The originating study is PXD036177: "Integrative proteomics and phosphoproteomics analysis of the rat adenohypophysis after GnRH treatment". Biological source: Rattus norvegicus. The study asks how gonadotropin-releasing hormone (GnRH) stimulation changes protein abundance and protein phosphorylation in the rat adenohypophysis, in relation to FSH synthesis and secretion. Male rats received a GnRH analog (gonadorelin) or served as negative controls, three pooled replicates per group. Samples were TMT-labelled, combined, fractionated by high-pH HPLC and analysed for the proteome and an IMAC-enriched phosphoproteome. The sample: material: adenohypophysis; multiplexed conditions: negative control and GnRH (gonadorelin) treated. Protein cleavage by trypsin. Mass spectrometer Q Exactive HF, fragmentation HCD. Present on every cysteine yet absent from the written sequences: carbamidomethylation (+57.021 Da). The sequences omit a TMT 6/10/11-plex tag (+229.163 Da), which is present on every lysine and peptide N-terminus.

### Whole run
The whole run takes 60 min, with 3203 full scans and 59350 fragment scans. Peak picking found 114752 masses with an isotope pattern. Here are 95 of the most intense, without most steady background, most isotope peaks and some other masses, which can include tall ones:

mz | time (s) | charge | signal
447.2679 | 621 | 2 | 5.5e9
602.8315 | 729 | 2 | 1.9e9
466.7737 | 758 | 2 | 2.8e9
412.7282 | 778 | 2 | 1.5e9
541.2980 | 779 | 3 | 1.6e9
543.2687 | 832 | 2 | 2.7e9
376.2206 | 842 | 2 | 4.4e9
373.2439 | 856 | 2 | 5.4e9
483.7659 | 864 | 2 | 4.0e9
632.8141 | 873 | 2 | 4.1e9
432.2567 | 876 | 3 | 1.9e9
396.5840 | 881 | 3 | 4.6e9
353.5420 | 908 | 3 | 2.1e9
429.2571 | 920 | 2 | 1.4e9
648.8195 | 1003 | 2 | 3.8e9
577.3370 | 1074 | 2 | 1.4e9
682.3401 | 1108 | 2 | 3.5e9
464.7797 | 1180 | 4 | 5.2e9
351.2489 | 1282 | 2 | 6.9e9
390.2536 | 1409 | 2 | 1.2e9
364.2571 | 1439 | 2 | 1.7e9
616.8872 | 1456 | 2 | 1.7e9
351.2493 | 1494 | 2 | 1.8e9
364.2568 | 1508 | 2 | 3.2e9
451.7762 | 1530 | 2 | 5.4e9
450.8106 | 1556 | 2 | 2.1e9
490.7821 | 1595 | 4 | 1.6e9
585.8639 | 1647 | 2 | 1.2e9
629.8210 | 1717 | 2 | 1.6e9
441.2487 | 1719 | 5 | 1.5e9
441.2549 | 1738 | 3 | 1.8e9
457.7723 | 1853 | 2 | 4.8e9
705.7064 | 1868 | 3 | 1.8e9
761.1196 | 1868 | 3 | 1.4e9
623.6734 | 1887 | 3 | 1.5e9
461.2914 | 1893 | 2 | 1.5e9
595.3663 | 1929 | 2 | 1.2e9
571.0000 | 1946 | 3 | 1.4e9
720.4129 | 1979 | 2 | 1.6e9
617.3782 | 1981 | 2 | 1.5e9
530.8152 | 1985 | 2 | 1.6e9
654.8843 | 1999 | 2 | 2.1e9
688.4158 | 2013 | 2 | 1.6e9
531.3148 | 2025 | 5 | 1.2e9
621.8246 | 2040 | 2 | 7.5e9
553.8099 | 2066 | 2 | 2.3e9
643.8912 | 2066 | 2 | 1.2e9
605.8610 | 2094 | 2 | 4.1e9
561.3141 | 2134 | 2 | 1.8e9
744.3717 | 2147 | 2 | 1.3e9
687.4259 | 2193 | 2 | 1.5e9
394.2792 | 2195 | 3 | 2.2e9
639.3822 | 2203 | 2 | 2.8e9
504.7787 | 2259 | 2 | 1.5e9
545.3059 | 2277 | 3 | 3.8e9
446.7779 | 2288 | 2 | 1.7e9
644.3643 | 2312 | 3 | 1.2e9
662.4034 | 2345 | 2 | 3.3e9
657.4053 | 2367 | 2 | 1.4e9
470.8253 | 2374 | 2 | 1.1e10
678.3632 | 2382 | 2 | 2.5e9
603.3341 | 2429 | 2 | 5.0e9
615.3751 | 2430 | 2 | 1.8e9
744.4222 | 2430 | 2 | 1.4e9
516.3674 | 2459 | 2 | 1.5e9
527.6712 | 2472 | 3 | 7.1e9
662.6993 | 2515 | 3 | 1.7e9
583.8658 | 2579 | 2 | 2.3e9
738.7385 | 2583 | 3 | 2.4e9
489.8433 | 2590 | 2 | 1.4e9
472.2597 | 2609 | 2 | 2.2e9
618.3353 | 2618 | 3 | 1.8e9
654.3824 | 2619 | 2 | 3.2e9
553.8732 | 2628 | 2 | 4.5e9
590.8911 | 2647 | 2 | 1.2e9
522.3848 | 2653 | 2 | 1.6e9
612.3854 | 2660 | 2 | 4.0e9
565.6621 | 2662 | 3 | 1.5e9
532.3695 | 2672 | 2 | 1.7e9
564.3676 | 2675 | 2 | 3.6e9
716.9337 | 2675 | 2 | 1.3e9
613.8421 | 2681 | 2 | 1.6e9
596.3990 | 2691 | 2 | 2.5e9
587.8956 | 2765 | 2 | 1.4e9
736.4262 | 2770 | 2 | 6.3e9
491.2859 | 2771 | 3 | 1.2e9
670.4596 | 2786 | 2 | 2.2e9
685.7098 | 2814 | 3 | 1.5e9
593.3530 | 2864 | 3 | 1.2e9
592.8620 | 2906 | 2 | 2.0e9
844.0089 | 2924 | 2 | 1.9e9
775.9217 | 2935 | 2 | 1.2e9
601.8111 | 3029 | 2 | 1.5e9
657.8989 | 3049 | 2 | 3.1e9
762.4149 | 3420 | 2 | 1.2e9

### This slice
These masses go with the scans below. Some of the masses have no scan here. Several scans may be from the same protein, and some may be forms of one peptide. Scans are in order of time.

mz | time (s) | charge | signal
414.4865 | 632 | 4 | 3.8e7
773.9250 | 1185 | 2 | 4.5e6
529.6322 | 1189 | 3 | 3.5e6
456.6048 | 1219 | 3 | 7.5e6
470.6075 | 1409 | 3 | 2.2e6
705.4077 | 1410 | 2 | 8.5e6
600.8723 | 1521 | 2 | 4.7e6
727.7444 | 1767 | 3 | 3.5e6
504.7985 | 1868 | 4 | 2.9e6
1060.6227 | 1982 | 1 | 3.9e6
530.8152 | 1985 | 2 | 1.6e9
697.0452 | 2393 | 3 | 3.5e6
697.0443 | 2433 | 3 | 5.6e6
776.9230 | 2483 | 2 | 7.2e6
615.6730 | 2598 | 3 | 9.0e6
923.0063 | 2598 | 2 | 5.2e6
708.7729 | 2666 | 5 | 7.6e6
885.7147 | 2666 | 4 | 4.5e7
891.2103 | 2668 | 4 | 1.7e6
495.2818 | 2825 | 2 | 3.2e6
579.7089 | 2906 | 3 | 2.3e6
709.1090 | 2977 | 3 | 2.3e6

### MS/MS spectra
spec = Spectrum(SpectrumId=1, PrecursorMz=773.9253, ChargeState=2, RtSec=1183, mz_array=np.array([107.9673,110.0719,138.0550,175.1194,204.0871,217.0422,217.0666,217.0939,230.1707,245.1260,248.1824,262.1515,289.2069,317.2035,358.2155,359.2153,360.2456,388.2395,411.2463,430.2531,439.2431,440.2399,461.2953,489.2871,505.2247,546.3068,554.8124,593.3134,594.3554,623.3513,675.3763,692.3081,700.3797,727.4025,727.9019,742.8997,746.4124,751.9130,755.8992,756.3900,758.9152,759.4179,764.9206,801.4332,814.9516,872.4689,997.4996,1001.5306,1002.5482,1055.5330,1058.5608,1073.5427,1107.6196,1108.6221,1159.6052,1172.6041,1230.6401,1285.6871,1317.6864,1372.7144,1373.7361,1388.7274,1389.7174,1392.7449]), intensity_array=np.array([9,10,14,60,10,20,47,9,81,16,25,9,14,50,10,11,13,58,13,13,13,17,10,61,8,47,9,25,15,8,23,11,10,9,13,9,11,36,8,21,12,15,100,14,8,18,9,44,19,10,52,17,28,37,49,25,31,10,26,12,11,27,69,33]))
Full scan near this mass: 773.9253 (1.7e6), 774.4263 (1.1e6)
Peak annotations: 175.1194 [y1], 230.1707 [tag ion], 245.1260 [y2-NH3], 262.1515 [y2], 289.2069 [a1], 317.2035 [b1], 358.2155 [y3-NH3], 360.2456 [a2], 388.2395 [b2], 461.2953 [a3], 489.2871 [b3], 546.3068 [b4], 675.3763 [y7], 700.3797 [b6], 746.4124 [y8], 764.9206 [precursor-H2O++], 801.4332 [b7], 872.4689 [b8], 1001.5306 [y11], 1055.5330 [b11-H2O], 1058.5608 [y12], 1073.5427 [b11], 1159.6052 [y13], 1172.6041 [b12], 1230.6401 [y14], 1285.6871 [b13], 1372.7144 [b14]
Interpretation: SATGPGTAGGSVISR
Est. probability: 0.99

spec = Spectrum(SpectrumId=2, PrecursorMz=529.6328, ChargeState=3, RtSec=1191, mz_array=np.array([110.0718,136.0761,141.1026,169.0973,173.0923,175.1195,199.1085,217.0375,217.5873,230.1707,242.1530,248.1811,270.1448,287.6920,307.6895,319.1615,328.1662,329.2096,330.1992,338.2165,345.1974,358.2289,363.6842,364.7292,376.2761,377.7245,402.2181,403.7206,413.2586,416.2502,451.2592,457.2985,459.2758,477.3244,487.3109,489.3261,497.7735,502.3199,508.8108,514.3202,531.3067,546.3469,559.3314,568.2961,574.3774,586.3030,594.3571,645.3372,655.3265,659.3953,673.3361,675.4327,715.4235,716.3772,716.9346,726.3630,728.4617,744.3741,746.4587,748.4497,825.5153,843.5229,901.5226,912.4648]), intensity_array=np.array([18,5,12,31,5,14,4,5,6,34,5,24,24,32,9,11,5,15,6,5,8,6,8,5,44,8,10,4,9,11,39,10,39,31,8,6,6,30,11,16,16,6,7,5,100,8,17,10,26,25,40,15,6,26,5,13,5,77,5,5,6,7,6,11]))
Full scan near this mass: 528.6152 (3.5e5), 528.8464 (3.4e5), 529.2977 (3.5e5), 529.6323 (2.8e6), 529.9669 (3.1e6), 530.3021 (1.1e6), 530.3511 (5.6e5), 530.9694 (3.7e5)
Peak annotations: 141.1026 [internal-AP-CO], 169.0973 [internal-AP], 173.0923 [internal-AT], 199.1085 [internal-TP], 230.1707 [tag ion], 270.1448 [internal-PAT], 287.6920 [y3++], 329.2096 [y4-H2O++], 338.2165 [y4++], 345.1974 [b1], 364.7292 [y5-H2O++], 376.2761 [y1], 402.2181 [b2], 413.2586 [y6-H2O++], 477.3244 [y2], 568.2961 [b4-H2O], 574.3774 [y3], 586.3030 [b4], 645.3372 [a5], 655.3265 [b5-H2O], 673.3361 [b5], 716.3772 [a6], 726.3630 [b6-H2O], 744.3741 [b6], 746.4587 [y5], 843.5229 [y6], 912.4648 [b8]
Interpretation: DGPSSAPATPTK
Est. probability: 0.99

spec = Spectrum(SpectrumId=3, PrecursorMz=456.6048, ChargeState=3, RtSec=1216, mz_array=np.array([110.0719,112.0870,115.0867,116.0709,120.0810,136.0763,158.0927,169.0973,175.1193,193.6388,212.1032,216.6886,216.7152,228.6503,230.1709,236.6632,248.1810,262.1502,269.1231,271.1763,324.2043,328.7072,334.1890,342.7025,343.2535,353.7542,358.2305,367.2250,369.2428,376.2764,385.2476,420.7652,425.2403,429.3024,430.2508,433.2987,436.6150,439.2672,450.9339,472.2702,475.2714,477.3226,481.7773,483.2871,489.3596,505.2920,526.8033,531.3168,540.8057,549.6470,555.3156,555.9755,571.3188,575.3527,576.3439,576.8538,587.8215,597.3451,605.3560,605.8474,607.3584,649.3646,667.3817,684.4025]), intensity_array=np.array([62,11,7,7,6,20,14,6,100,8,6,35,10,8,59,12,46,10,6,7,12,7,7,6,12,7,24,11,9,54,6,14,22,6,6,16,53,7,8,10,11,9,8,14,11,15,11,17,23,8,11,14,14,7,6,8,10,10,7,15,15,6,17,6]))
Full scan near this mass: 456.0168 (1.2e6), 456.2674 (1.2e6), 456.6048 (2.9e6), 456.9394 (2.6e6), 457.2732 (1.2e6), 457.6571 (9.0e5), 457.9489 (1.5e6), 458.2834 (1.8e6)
Peak annotations: 112.0870 [imm. R-NH3], 158.0927 [y1-NH3], 175.1193 [y1], 193.6388 [b1++], 228.6503 [y4++], 230.1709 [tag ion], 271.1763 [y2-NH3], 334.1890 [b4-NH3++], 342.7025 [b4++], 439.2672 [y4-NH3], 450.9339 [precursor-NH3+++], 505.2920 [b7++], 540.8057 [b8++], 571.3188 [y5], 597.3451 [b9++], 667.3817 [b4-NH3], 684.4025 [b4]
Interpretation: RPNSIDPALR
Est. probability: 0.99

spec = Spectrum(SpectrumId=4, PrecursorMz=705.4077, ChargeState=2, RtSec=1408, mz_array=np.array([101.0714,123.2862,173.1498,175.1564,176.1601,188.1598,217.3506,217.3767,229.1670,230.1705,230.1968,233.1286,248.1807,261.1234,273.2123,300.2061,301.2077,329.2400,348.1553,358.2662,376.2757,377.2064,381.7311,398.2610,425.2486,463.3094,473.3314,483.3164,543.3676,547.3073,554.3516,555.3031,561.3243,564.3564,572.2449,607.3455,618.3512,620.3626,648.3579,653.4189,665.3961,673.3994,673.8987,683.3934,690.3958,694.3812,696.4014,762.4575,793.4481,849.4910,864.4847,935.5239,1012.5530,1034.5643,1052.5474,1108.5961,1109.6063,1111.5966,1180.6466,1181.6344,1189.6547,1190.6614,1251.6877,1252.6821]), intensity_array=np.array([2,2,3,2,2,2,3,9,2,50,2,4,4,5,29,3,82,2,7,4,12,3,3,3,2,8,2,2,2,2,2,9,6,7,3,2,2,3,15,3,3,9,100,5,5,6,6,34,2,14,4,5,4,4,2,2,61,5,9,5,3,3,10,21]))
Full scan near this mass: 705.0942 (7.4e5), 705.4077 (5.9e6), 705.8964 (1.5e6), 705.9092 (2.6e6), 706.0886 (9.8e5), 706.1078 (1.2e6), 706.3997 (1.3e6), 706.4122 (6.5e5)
Peak annotations: 230.1705 [tag ion], 233.1286 [internal-PY-CO], 261.1234 [internal-PY], 273.2123 [a1], 301.2077 [b1], 348.1553 [internal-PYS], 358.2662 [y1-H2O], 376.2757 [y1], 381.7311 [y5++], 398.2610 [b2], 425.2486 [y6++], 463.3094 [y2], 555.3031 [y8++], 561.3243 [b3], 564.3564 [y3], 620.3626 [a4], 648.3579 [b4], 696.4014 [precursor-H2O++], 762.4575 [y5], 849.4910 [y6], 1012.5530 [y7], 1109.6063 [y8]
Interpretation: APYSPTTSK
Est. probability: 0.99
Likely also present: M[+15.9949]VAAVSCAK, charge 2, m/z 705.90; its peaks: 607.3455 [y3], 618.3512 [b4], 694.3812 [y4], 793.4481 [y5], 864.4847 [y6], 935.5239 [y7]

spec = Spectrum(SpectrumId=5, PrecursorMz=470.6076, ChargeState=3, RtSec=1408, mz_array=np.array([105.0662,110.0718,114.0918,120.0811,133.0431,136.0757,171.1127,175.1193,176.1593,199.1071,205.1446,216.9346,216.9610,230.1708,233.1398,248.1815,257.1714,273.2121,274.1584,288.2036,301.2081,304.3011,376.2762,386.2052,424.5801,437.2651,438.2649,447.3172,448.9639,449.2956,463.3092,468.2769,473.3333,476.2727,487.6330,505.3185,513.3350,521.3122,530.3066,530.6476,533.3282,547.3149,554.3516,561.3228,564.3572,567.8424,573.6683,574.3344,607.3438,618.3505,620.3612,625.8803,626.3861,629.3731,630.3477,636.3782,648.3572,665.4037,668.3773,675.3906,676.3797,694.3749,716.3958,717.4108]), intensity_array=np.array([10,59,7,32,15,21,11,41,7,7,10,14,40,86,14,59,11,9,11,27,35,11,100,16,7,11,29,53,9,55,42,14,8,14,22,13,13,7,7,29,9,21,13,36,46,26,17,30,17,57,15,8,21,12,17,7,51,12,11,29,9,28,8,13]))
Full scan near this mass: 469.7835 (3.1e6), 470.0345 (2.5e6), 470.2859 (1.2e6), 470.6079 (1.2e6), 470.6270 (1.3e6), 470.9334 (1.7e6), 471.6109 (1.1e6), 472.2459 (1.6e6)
The same neutral mass as scan 4, in a different charge state and at about the same time. Shared peaks include scan 4's b1, b3, b4, y1, y2 and y3.
Peak annotations: 136.0757 [imm. Y], 230.1708 [tag ion], 273.2121 [a1], 301.2081 [b1], 376.2762 [y1], 463.3092 [y2], 533.3282 [a3], 561.3228 [b3], 564.3572 [y3], 620.3612 [a4], 630.3477 [b4-H2O], 648.3572 [b4], 665.4037 [y4]
Interpretation: APYSPTTSK
Est. probability: 0.99

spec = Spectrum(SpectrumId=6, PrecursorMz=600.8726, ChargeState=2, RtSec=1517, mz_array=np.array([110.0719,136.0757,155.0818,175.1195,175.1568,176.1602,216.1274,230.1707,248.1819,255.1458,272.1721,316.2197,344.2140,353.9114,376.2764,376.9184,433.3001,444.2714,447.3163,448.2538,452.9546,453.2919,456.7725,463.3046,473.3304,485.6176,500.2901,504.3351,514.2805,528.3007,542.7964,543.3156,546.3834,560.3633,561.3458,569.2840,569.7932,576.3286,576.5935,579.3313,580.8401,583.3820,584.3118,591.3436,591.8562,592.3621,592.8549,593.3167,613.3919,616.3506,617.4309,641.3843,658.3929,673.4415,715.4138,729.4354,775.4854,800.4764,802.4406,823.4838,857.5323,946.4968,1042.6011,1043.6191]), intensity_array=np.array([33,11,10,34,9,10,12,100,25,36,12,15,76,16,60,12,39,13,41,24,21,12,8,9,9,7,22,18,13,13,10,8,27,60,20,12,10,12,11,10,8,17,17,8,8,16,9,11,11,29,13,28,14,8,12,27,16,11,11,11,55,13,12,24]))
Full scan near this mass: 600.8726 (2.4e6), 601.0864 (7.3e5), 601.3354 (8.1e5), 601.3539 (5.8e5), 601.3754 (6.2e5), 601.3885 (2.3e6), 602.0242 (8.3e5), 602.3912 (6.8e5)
Peak annotations: 230.1707 [tag ion], 316.2197 [a1], 344.2140 [b1], 376.2764 [y1], 463.3046 [y2], 528.3007 [b3], 560.3633 [y3], 592.3621 [precursor-NH3++], 613.3919 [a4], 641.3843 [b4], 673.4415 [y4], 857.5323 [y6]
Interpretation: NPSLPSK
Est. probability: 0.95

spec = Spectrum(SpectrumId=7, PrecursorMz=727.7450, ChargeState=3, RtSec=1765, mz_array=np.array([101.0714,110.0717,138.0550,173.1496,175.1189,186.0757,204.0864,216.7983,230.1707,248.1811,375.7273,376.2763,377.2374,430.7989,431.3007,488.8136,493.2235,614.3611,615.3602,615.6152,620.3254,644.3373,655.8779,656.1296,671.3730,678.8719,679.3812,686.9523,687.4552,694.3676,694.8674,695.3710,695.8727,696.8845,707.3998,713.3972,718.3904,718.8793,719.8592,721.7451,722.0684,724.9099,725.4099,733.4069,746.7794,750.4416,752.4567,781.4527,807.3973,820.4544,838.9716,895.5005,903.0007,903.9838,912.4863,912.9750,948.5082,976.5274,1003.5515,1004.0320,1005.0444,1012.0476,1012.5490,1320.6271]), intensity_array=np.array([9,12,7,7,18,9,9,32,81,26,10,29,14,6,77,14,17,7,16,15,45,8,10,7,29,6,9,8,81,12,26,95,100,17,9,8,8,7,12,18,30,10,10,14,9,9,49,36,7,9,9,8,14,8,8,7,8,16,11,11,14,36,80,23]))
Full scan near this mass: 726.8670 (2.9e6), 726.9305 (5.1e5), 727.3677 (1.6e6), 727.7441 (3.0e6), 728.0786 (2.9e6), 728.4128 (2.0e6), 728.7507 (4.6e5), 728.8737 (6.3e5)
Peak annotations: 101.0714 [imm. Q], 230.1707 [tag ion], 376.2763 [y1], 377.2374 [b1], 431.3007 [y3++], 488.8136 [y4++], 620.3254 [b3], 721.7451 [precursor-H2O+++], 722.0684 [precursor-NH3+++], 724.9099 [y8++], 725.4099 [y8++ iso1], 733.4069 [b4], 781.4527 [y9++], 838.9716 [y10++], 903.0007 [y11++], 948.5082 [b6], 1320.6271 [b9]
Interpretation: FQDISQQEDQKK
Est. probability: 0.99

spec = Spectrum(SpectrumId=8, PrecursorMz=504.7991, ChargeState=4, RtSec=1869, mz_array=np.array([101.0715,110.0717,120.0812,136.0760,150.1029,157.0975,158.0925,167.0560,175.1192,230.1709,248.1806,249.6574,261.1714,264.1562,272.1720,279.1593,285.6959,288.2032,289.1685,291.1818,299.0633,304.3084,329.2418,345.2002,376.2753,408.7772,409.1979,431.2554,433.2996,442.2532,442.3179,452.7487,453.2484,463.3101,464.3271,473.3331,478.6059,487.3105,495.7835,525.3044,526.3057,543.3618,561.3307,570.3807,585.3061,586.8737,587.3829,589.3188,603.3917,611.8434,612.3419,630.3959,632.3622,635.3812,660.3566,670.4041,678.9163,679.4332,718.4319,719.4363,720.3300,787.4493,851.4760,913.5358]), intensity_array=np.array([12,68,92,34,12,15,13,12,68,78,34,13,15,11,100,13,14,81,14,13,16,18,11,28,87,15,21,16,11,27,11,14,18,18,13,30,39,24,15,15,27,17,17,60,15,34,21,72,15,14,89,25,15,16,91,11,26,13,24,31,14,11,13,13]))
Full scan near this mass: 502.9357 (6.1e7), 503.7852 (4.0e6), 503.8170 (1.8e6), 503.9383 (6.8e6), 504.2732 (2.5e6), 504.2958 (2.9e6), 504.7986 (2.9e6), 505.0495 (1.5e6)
Peak annotations: 120.0812 [imm. F], 230.1709 [tag ion], 285.6959 [y3++], 345.2002 [b1], 376.2753 [y1], 442.2532 [b2], 464.3271 [y4++], 473.3331 [y2], 543.3618 [y6++], 561.3307 [a3], 570.3807 [y3], 586.8737 [y7++], 589.3188 [b3], 630.3959 [y8++], 632.3622 [a4], 660.3566 [b4], 670.4041 [y9-NH3++], 678.9163 [y9++]
Interpretation: DPFAPSSSAKPPK
Est. probability: 0.99

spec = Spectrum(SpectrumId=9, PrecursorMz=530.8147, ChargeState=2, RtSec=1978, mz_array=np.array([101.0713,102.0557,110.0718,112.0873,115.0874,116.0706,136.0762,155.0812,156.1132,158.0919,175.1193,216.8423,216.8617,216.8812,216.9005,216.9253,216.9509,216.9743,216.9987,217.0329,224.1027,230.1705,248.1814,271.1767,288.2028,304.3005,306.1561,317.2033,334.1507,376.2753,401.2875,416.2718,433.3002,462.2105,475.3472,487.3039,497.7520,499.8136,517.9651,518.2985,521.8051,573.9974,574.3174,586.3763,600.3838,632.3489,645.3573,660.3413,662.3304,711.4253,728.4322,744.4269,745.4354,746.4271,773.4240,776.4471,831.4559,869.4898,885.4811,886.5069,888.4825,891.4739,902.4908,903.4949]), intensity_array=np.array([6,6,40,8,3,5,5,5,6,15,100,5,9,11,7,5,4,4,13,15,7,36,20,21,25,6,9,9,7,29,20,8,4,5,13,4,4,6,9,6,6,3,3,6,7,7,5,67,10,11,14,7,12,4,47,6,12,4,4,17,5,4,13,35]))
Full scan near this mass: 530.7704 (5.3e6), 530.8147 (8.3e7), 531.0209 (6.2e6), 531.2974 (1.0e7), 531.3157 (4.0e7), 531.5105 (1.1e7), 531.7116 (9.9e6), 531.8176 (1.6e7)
Peak annotations: 102.0557 [imm. E], 112.0873 [imm. R-NH3], 158.0919 [y1-NH3], 175.1193 [y1], 230.1705 [tag ion], 271.1767 [y2-NH3], 288.2028 [y2], 317.2033 [b1], 401.2875 [y3], 416.2718 [b2], 521.8051 [precursor-H2O++], 632.3489 [a4], 645.3573 [y5], 660.3413 [b4], 744.4269 [y6], 745.4354 [a5], 773.4240 [b5], 886.5069 [b6]
Interpretation: SVDEILR
Est. probability: 0.85

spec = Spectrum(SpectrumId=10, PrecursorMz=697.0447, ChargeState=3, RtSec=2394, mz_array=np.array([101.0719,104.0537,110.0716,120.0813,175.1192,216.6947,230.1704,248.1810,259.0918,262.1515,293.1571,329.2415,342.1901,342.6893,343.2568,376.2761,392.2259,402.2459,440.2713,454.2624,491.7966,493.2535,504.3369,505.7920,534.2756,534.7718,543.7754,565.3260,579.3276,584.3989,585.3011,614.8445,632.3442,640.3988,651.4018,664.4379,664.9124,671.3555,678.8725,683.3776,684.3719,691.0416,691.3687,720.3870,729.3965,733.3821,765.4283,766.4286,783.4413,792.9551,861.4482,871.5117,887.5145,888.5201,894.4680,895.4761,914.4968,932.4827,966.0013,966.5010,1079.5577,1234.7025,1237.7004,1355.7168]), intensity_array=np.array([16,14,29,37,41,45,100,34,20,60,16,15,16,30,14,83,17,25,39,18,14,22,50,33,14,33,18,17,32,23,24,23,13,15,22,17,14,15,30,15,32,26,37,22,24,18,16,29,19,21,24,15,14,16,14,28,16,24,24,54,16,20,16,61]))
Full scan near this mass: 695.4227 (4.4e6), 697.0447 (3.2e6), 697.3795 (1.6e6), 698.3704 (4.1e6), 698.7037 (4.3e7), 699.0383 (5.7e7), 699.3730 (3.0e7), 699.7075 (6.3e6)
Peak annotations: 101.0719 [imm. Q], 104.0537 [imm. M], 120.0813 [imm. F], 175.1192 [y1], 230.1704 [tag ion], 262.1515 [y2], 440.2713 [b3++], 505.7920 [b4++], 579.3276 [b5++], 614.8445 [b6++], 632.3442 [y5], 678.8725 [b7++], 691.0416 [precursor-H2O+++], 691.3687 [precursor-NH3+++], 720.3870 [b8-H2O++], 729.3965 [b8++], 733.3821 [y6], 861.4482 [y7], 914.4968 [b11++], 932.4827 [y8], 1079.5577 [y9]
Interpretation: KYEMFAQTLQQ[+0.9840]SR
Est. probability: 0.80
Next best: KYEMFAQTLQ[+0.9840]QSR (confidence 0.20)
The doubt is over which residue is modified.

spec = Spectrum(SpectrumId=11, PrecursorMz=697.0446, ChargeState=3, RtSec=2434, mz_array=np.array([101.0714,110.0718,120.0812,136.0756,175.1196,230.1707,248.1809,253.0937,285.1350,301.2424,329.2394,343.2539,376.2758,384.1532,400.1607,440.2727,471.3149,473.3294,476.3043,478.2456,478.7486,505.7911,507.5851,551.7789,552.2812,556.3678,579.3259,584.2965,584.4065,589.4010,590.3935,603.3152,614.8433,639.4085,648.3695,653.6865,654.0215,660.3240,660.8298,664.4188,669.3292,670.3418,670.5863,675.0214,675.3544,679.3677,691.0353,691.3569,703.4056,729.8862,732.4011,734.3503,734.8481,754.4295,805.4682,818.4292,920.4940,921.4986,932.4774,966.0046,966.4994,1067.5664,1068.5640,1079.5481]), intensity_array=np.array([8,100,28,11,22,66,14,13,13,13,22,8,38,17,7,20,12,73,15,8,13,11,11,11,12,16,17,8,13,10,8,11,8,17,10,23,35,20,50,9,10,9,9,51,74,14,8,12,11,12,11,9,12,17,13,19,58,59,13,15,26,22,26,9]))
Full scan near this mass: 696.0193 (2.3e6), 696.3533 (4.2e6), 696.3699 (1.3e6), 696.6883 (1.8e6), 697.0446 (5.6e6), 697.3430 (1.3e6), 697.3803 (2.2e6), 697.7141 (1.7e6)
Peak annotations: 101.0714 [imm. Q], 120.0812 [imm. F], 136.0756 [imm. Y], 175.1196 [y1], 230.1707 [tag ion], 440.2727 [b3++], 505.7911 [b4++], 579.3259 [b5++], 614.8433 [b6++], 679.3677 [b7++], 691.0353 [precursor-H2O+++], 729.8862 [b8++], 732.4011 [y6], 932.4774 [y8], 1079.5481 [y9]
Interpretation: KYEMFAQ[+0.9840]TLQQSR
Est. probability: 0.70

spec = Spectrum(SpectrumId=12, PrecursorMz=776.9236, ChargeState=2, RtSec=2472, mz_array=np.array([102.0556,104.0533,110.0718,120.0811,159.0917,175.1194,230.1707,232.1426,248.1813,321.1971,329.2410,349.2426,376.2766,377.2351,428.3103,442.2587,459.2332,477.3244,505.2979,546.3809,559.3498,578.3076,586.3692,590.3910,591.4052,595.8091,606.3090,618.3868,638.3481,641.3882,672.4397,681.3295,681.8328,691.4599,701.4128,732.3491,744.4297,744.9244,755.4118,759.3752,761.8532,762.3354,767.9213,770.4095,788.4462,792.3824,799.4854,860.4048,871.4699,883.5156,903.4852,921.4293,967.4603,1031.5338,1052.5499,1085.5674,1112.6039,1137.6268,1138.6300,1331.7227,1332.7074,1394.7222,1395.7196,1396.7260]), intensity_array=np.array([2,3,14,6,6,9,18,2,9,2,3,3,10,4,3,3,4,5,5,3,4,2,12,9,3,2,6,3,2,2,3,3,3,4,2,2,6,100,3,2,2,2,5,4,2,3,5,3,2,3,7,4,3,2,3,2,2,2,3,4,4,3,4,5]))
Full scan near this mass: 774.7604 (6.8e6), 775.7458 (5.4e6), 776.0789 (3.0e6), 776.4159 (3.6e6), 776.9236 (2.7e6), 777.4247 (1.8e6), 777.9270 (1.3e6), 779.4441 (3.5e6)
Peak annotations: 104.0533 [imm. M], 120.0811 [imm. F], 175.1194 [y1], 230.1707 [tag ion], 232.1426 [y2], 349.2426 [a1], 377.2351 [b1], 459.2332 [y8-H2O++], 505.2979 [b2], 586.3692 [y5], 590.3910 [a3], 618.3868 [b3], 744.9244 [precursor-CH4SO++], 767.9213 [precursor-H2O++], 770.4095 [y7-H2O], 871.4699 [y8-CH4SO], 903.4852 [b6-CH4SO], 967.4603 [b6], 1031.5338 [y9-NH3], 1112.6039 [y10-CH4SO]
Interpretation: FQIM[+15.9949]SDQIIGR
Est. probability: 0.99

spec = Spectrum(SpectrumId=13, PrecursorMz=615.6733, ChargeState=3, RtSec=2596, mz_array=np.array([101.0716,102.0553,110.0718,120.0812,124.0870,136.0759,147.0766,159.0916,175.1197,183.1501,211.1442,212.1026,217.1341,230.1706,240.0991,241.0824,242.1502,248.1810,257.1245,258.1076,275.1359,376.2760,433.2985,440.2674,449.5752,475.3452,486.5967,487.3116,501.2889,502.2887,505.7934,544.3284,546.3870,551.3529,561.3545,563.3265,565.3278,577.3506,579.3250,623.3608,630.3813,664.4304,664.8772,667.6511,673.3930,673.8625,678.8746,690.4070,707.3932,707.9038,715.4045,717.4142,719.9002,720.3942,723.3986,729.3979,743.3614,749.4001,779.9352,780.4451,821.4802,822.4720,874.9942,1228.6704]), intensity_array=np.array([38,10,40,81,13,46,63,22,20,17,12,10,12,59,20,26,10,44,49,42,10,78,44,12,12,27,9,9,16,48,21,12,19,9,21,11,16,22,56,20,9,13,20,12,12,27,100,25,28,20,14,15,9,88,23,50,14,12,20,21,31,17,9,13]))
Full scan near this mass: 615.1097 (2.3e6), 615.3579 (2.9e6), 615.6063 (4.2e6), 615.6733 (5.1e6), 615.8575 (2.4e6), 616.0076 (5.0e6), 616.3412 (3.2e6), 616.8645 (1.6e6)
Peak annotations: 101.0716 [imm. Q], 102.0553 [imm. E], 120.0812 [imm. F], 136.0759 [imm. Y], 147.0766 [y1], 230.1706 [tag ion], 257.1245 [y2-H2O], 258.1076 [y2-NH3], 275.1359 [y2], 440.2674 [b3++], 505.7934 [b4++], 579.3250 [b5++], 678.8746 [b7++], 720.3942 [b8-H2O++], 729.3979 [b8++], 1228.6704 [b6]
Interpretation: KYEMFAQTLQQ
Est. probability: 0.99

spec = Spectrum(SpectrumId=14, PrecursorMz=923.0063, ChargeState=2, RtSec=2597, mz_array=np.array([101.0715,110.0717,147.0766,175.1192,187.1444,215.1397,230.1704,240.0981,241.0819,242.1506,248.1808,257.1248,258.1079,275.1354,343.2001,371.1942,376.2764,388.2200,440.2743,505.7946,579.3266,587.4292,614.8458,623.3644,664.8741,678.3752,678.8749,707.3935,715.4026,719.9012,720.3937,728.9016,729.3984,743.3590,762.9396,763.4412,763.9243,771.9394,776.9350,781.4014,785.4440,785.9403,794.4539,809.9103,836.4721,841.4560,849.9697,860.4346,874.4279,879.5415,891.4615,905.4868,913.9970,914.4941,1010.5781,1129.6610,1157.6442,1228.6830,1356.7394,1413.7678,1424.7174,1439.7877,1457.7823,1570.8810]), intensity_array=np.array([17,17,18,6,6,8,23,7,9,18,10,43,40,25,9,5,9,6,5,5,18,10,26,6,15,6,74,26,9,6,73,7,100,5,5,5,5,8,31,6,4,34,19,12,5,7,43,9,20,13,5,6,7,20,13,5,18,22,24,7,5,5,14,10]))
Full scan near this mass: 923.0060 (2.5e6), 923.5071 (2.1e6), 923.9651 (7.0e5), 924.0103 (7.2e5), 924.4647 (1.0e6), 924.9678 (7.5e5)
Same neutral mass as scan 13, at another charge and at about the same time. The peaks in common include scan 13's b5++, b6, b7++, b8++, y1 and y2.
Peak annotations: 101.0715 [imm. Q], 147.0766 [y1], 187.1444 [internal-TL-CO], 215.1397 [internal-TL], 230.1704 [tag ion], 242.1506 [internal-LQ], 257.1248 [y2-H2O], 258.1079 [y2-NH3], 275.1354 [y2], 343.2001 [internal-QTL], 371.1942 [y3-NH3], 388.2200 [y3], 579.3266 [b5++], 587.4292 [b1], 614.8458 [b6++], 678.8749 [b7++], 720.3937 [b8-H2O++], 729.3984 [b8++], 776.9350 [b9-H2O++], 785.9403 [b9++], 841.4560 [b10-NH3++], 849.9697 [b10++], 879.5415 [b3], 913.9970 [precursor-H2O++], 914.4941 [precursor-NH3++], 1010.5781 [b4], 1157.6442 [b5], 1228.6830 [b6], 1356.7394 [b7], 1439.7877 [b8-H2O], 1457.7823 [b8], 1570.8810 [b9]
Interpretation: KYEMFAQTLQQ
Est. probability: 0.99

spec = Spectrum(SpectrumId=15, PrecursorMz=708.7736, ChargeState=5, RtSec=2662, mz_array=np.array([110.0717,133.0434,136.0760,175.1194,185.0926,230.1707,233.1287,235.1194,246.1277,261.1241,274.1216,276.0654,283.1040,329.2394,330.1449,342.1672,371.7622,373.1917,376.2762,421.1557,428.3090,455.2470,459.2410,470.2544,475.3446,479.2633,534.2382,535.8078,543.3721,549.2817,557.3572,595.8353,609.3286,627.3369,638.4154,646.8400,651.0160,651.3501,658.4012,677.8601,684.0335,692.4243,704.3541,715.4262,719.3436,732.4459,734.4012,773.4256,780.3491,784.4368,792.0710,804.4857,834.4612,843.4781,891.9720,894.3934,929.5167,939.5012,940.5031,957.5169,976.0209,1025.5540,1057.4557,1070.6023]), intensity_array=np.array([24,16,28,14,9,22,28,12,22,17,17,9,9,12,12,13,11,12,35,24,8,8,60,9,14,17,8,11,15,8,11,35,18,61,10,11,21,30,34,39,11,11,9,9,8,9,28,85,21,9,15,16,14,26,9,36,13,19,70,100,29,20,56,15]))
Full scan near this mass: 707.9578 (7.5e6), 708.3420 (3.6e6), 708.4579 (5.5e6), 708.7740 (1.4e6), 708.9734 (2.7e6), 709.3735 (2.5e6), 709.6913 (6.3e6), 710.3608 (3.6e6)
Peak annotations: 110.0717 [imm. H], 133.0434 [imm. C(cam)], 136.0760 [imm. Y], 175.1194 [y1], 185.0926 [internal-PS], 230.1707 [tag ion], 233.1287 [internal-PY-CO], 246.1277 [internal-CI-CO], 261.1241 [internal-PY], 274.1216 [internal-CI], 329.2394 [b1], 371.7622 [y4++], 373.1917 [internal-CIV], 421.1557 [internal-PYC], 428.3090 [b2], 534.2382 [internal-PYCI], 557.3572 [b3], 609.3286 [y8++], 627.3369 [y14+++], 651.0160 [y15+++], 651.3501 [y15+++ iso1], 658.4012 [b4], 677.8601 [y9++], 684.0335 [y16+++], 734.4012 [y10++], 773.4256 [b5], 834.4612 [y12++], 891.9720 [y13++], 929.5167 [a7], 939.5012 [b7-H2O], 940.5031 [y14++], 957.5169 [b7], 976.0209 [y15++], 1025.5540 [y16++]
Interpretation: VVETDPSPYCIVAPDTVIHCEGEPIKR
Est. probability: 0.99
Likely also present: LSLDGQNIYNACCTLR, charge 3, m/z 709.69; its peaks: 543.3721 [b3], 549.2817 [y4], 715.4262 [b5], 780.3491 [y6], 843.4781 [b6], 894.3934 [y7], 1057.4557 [y8], 1070.6023 [b8]

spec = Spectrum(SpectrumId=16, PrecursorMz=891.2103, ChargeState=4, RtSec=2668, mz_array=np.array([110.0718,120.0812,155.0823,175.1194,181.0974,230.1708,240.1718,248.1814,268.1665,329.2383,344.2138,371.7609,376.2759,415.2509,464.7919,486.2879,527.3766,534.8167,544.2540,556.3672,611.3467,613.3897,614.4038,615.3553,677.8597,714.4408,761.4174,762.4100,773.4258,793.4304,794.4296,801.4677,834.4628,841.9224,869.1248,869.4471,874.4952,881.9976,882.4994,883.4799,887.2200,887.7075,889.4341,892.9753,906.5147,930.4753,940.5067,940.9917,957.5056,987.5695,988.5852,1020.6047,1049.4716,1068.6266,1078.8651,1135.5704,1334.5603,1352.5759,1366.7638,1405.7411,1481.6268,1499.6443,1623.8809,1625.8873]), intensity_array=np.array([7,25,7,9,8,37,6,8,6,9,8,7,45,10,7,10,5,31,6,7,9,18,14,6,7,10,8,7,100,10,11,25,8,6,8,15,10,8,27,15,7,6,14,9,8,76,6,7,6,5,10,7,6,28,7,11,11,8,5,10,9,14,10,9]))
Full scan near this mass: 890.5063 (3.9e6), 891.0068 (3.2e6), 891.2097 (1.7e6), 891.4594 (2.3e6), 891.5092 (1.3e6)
Peak annotations: 110.0718 [imm. H], 175.1194 [y1], 230.1708 [tag ion], 268.1665 [internal-VAP], 329.2383 [b1], 371.7609 [y4++], 464.7919 [y6++], 677.8597 [y9++], 773.4258 [b5], 834.4628 [y12++], 869.1248 [y20+++], 930.4753 [y22+++], 957.5056 [b7]
Interpretation: VVETDPSPYCIVAPDTVIHCEGEPIKR plus a sodium ion in place of a proton (+21.982 Da), site not determined
Est. probability: 0.40

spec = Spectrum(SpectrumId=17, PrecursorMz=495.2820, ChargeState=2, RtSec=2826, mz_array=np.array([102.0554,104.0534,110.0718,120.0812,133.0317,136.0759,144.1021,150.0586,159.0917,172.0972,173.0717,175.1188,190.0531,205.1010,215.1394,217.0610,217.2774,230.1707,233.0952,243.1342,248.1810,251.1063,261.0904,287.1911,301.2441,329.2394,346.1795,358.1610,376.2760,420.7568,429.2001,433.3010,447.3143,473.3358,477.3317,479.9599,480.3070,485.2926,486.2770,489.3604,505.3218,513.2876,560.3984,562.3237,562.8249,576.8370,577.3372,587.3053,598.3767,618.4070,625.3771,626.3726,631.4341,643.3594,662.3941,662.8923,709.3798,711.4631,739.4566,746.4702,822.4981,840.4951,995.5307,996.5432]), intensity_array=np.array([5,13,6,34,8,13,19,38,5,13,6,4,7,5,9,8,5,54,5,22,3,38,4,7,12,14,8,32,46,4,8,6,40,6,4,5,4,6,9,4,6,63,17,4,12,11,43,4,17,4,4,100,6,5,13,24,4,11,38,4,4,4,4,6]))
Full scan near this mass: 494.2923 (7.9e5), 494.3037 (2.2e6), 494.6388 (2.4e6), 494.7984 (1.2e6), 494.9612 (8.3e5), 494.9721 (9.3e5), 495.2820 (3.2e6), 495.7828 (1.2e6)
Peak annotations: 102.0554 [imm. E], 104.0534 [imm. M], 150.0586 [y1], 230.1707 [tag ion], 233.0952 [y2-H2O], 251.1063 [y2], 287.1911 [b1], 346.1795 [y3-H2O], 485.2926 [a3], 486.2770 [precursor-H2O++], 513.2876 [b3], 598.3767 [a4], 626.3726 [b4], 711.4631 [a5], 739.4566 [b5], 822.4981 [b6-H2O]
Interpretation: GPELLTM
Est. probability: 0.98

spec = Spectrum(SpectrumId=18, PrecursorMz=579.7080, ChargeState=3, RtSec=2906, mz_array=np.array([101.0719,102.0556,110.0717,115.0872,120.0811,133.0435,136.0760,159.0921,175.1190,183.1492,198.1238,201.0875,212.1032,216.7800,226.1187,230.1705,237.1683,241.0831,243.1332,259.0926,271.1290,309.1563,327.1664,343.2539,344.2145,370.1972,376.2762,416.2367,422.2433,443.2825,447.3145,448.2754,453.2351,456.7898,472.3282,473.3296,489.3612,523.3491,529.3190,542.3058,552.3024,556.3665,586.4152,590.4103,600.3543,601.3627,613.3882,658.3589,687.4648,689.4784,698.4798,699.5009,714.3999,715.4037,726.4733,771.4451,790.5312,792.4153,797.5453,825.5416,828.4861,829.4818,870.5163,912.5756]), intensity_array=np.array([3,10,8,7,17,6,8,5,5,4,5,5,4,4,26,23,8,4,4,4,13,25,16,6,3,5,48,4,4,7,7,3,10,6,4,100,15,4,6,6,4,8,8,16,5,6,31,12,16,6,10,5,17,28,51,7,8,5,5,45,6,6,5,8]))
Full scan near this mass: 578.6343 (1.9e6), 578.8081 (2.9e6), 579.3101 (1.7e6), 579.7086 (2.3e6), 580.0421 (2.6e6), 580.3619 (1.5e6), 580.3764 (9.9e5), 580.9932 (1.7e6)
Peak annotations: 101.0719 [imm. Q], 198.1238 [internal-PQ-CO], 226.1187 [internal-PQ], 230.1705 [tag ion], 237.1683 [y2++], 309.1563 [internal-PQT-H2O], 327.1664 [internal-PQT], 344.2145 [b1], 376.2762 [y1], 443.2825 [b2], 448.2754 [y6-NH3++], 456.7898 [y6++], 473.3296 [y2], 556.3665 [b3], 586.4152 [y3], 613.3882 [b4], 687.4648 [y4], 698.4798 [a5], 726.4733 [b5], 797.5453 [a6], 825.5416 [b6], 912.5756 [y6]
Interpretation: NVLGLVPQTLPK
Est. probability: 0.99

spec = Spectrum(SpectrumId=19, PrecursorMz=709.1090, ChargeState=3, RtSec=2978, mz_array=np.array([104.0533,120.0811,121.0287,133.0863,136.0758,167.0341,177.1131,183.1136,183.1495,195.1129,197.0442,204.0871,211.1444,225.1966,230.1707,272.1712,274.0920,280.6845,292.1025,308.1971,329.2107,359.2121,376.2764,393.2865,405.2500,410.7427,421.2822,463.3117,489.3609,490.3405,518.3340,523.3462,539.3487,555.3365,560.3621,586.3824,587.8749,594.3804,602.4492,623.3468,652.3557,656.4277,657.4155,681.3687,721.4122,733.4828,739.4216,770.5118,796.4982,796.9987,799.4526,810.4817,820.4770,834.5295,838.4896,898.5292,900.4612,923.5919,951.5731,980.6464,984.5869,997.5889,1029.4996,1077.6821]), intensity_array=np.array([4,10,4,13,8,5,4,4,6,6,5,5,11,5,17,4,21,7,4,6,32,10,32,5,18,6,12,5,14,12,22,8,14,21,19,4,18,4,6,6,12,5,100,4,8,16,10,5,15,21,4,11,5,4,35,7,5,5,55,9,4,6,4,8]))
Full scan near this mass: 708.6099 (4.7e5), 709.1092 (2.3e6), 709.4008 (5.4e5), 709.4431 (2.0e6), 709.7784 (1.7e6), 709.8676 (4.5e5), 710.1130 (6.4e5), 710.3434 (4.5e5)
Peak annotations: 183.1495 [internal-LP-CO], 195.1129 [internal-PP], 211.1444 [internal-LP], 230.1707 [tag ion], 272.1712 [y3-NH3++], 280.6845 [y3++], 308.1971 [internal-LPP], 329.2107 [y4++], 359.2121 [b1], 376.2764 [y1], 405.2500 [internal-LPPP], 421.2822 [internal-PPLI], 463.3117 [y2], 518.3340 [internal-PPPLI], 539.3487 [y8++], 555.3365 [b3], 560.3621 [y3], 587.8749 [y9++], 657.4155 [y4], 721.4122 [b5-H2O], 739.4216 [b5], 820.4770 [b6-H2O], 838.4896 [b6], 951.5731 [b7], 1077.6821 [y8]
Interpretation: EPVPSVLPPPLIPPSK
Est. probability: 0.99

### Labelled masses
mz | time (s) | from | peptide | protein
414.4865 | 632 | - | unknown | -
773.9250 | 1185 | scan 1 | SATGPGTAGGSVISR | Zfp687
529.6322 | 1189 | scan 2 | DGPSSAPATPTK | Vcpip1
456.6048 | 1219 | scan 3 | RPNSIDPALR | Vcp
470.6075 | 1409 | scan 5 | APYSPTTSK | Vcpip1
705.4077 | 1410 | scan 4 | APYSPTTSK | Vcpip1
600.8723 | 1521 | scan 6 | NPSLPSK | Eps15l1
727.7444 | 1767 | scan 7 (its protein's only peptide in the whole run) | FQDISQQEDQKK | Phactr4 (rests on one peptide)
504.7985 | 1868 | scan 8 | DPFAPSSSAKPPK | Eps15l1
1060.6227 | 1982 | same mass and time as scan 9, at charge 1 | SVDEILR | Prdx1
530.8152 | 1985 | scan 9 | SVDEILR | Prdx1
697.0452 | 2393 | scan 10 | KYEMFAQTLQQ[+0.9840]SR (site uncertain) | Vcp
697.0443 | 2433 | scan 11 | KYEMFAQ[+0.9840]TLQQSR (uncertain) | Vcp, if the peptide is right
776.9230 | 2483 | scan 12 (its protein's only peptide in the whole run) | FQIM[+15.9949]SDQIIGR | Hsbp1 (rests on one peptide)
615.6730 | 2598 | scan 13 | KYEMFAQTLQQ | Vcp
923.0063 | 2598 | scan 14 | KYEMFAQTLQQ | Vcp
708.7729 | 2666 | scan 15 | VVETDPSPYCIVAPDTVIHCEGEPIKR | Vcp
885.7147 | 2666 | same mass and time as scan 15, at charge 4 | VVETDPSPYCIVAPDTVIHCEGEPIKR | Vcp
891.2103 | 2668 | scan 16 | VVETDPSPYCIVAPDTVIHCEGEPIKR with a sodium ion in place of a proton (+21.982 Da) (unlocalised) (only a guess) | Vcp, if the peptide is right
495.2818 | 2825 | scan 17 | GPELLTM | Vcp
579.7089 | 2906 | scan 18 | NVLGLVPQTLPK | Zfp687
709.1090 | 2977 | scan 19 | EPVPSVLPPPLIPPSK | Eps15l1

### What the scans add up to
- Scans 1 and 18: 2 peptides of Zinc finger protein 687 (Zfp687, D3ZT56). These scans cover residues 513-524 and 551-565 of its 1309 residues.
- Scans 2, 4 and 5: 2 peptides of Deubiquitinating protein VCPIP1 (Vcpip1, Q8CF97). These scans cover residues 752-772 of its 1221 residues.
- Scans 3, 10, 13, 14, 15 and 17: 5 peptides of Transitional endoplasmic reticulum ATPase (Vcp, P46462). These scans cover residues 165-191, 349-358, 544-550 and 754-766 of its 806 residues. Scans 11 and 16 may belong here too.
- Scans 6, 8 and 19: 3 peptides of Epidermal growth factor receptor substrate 15-like 1 (Eps15l1, A0A8I6A726). These scans cover residues 198-213, 695-701 and 855-867 of its 925 residues.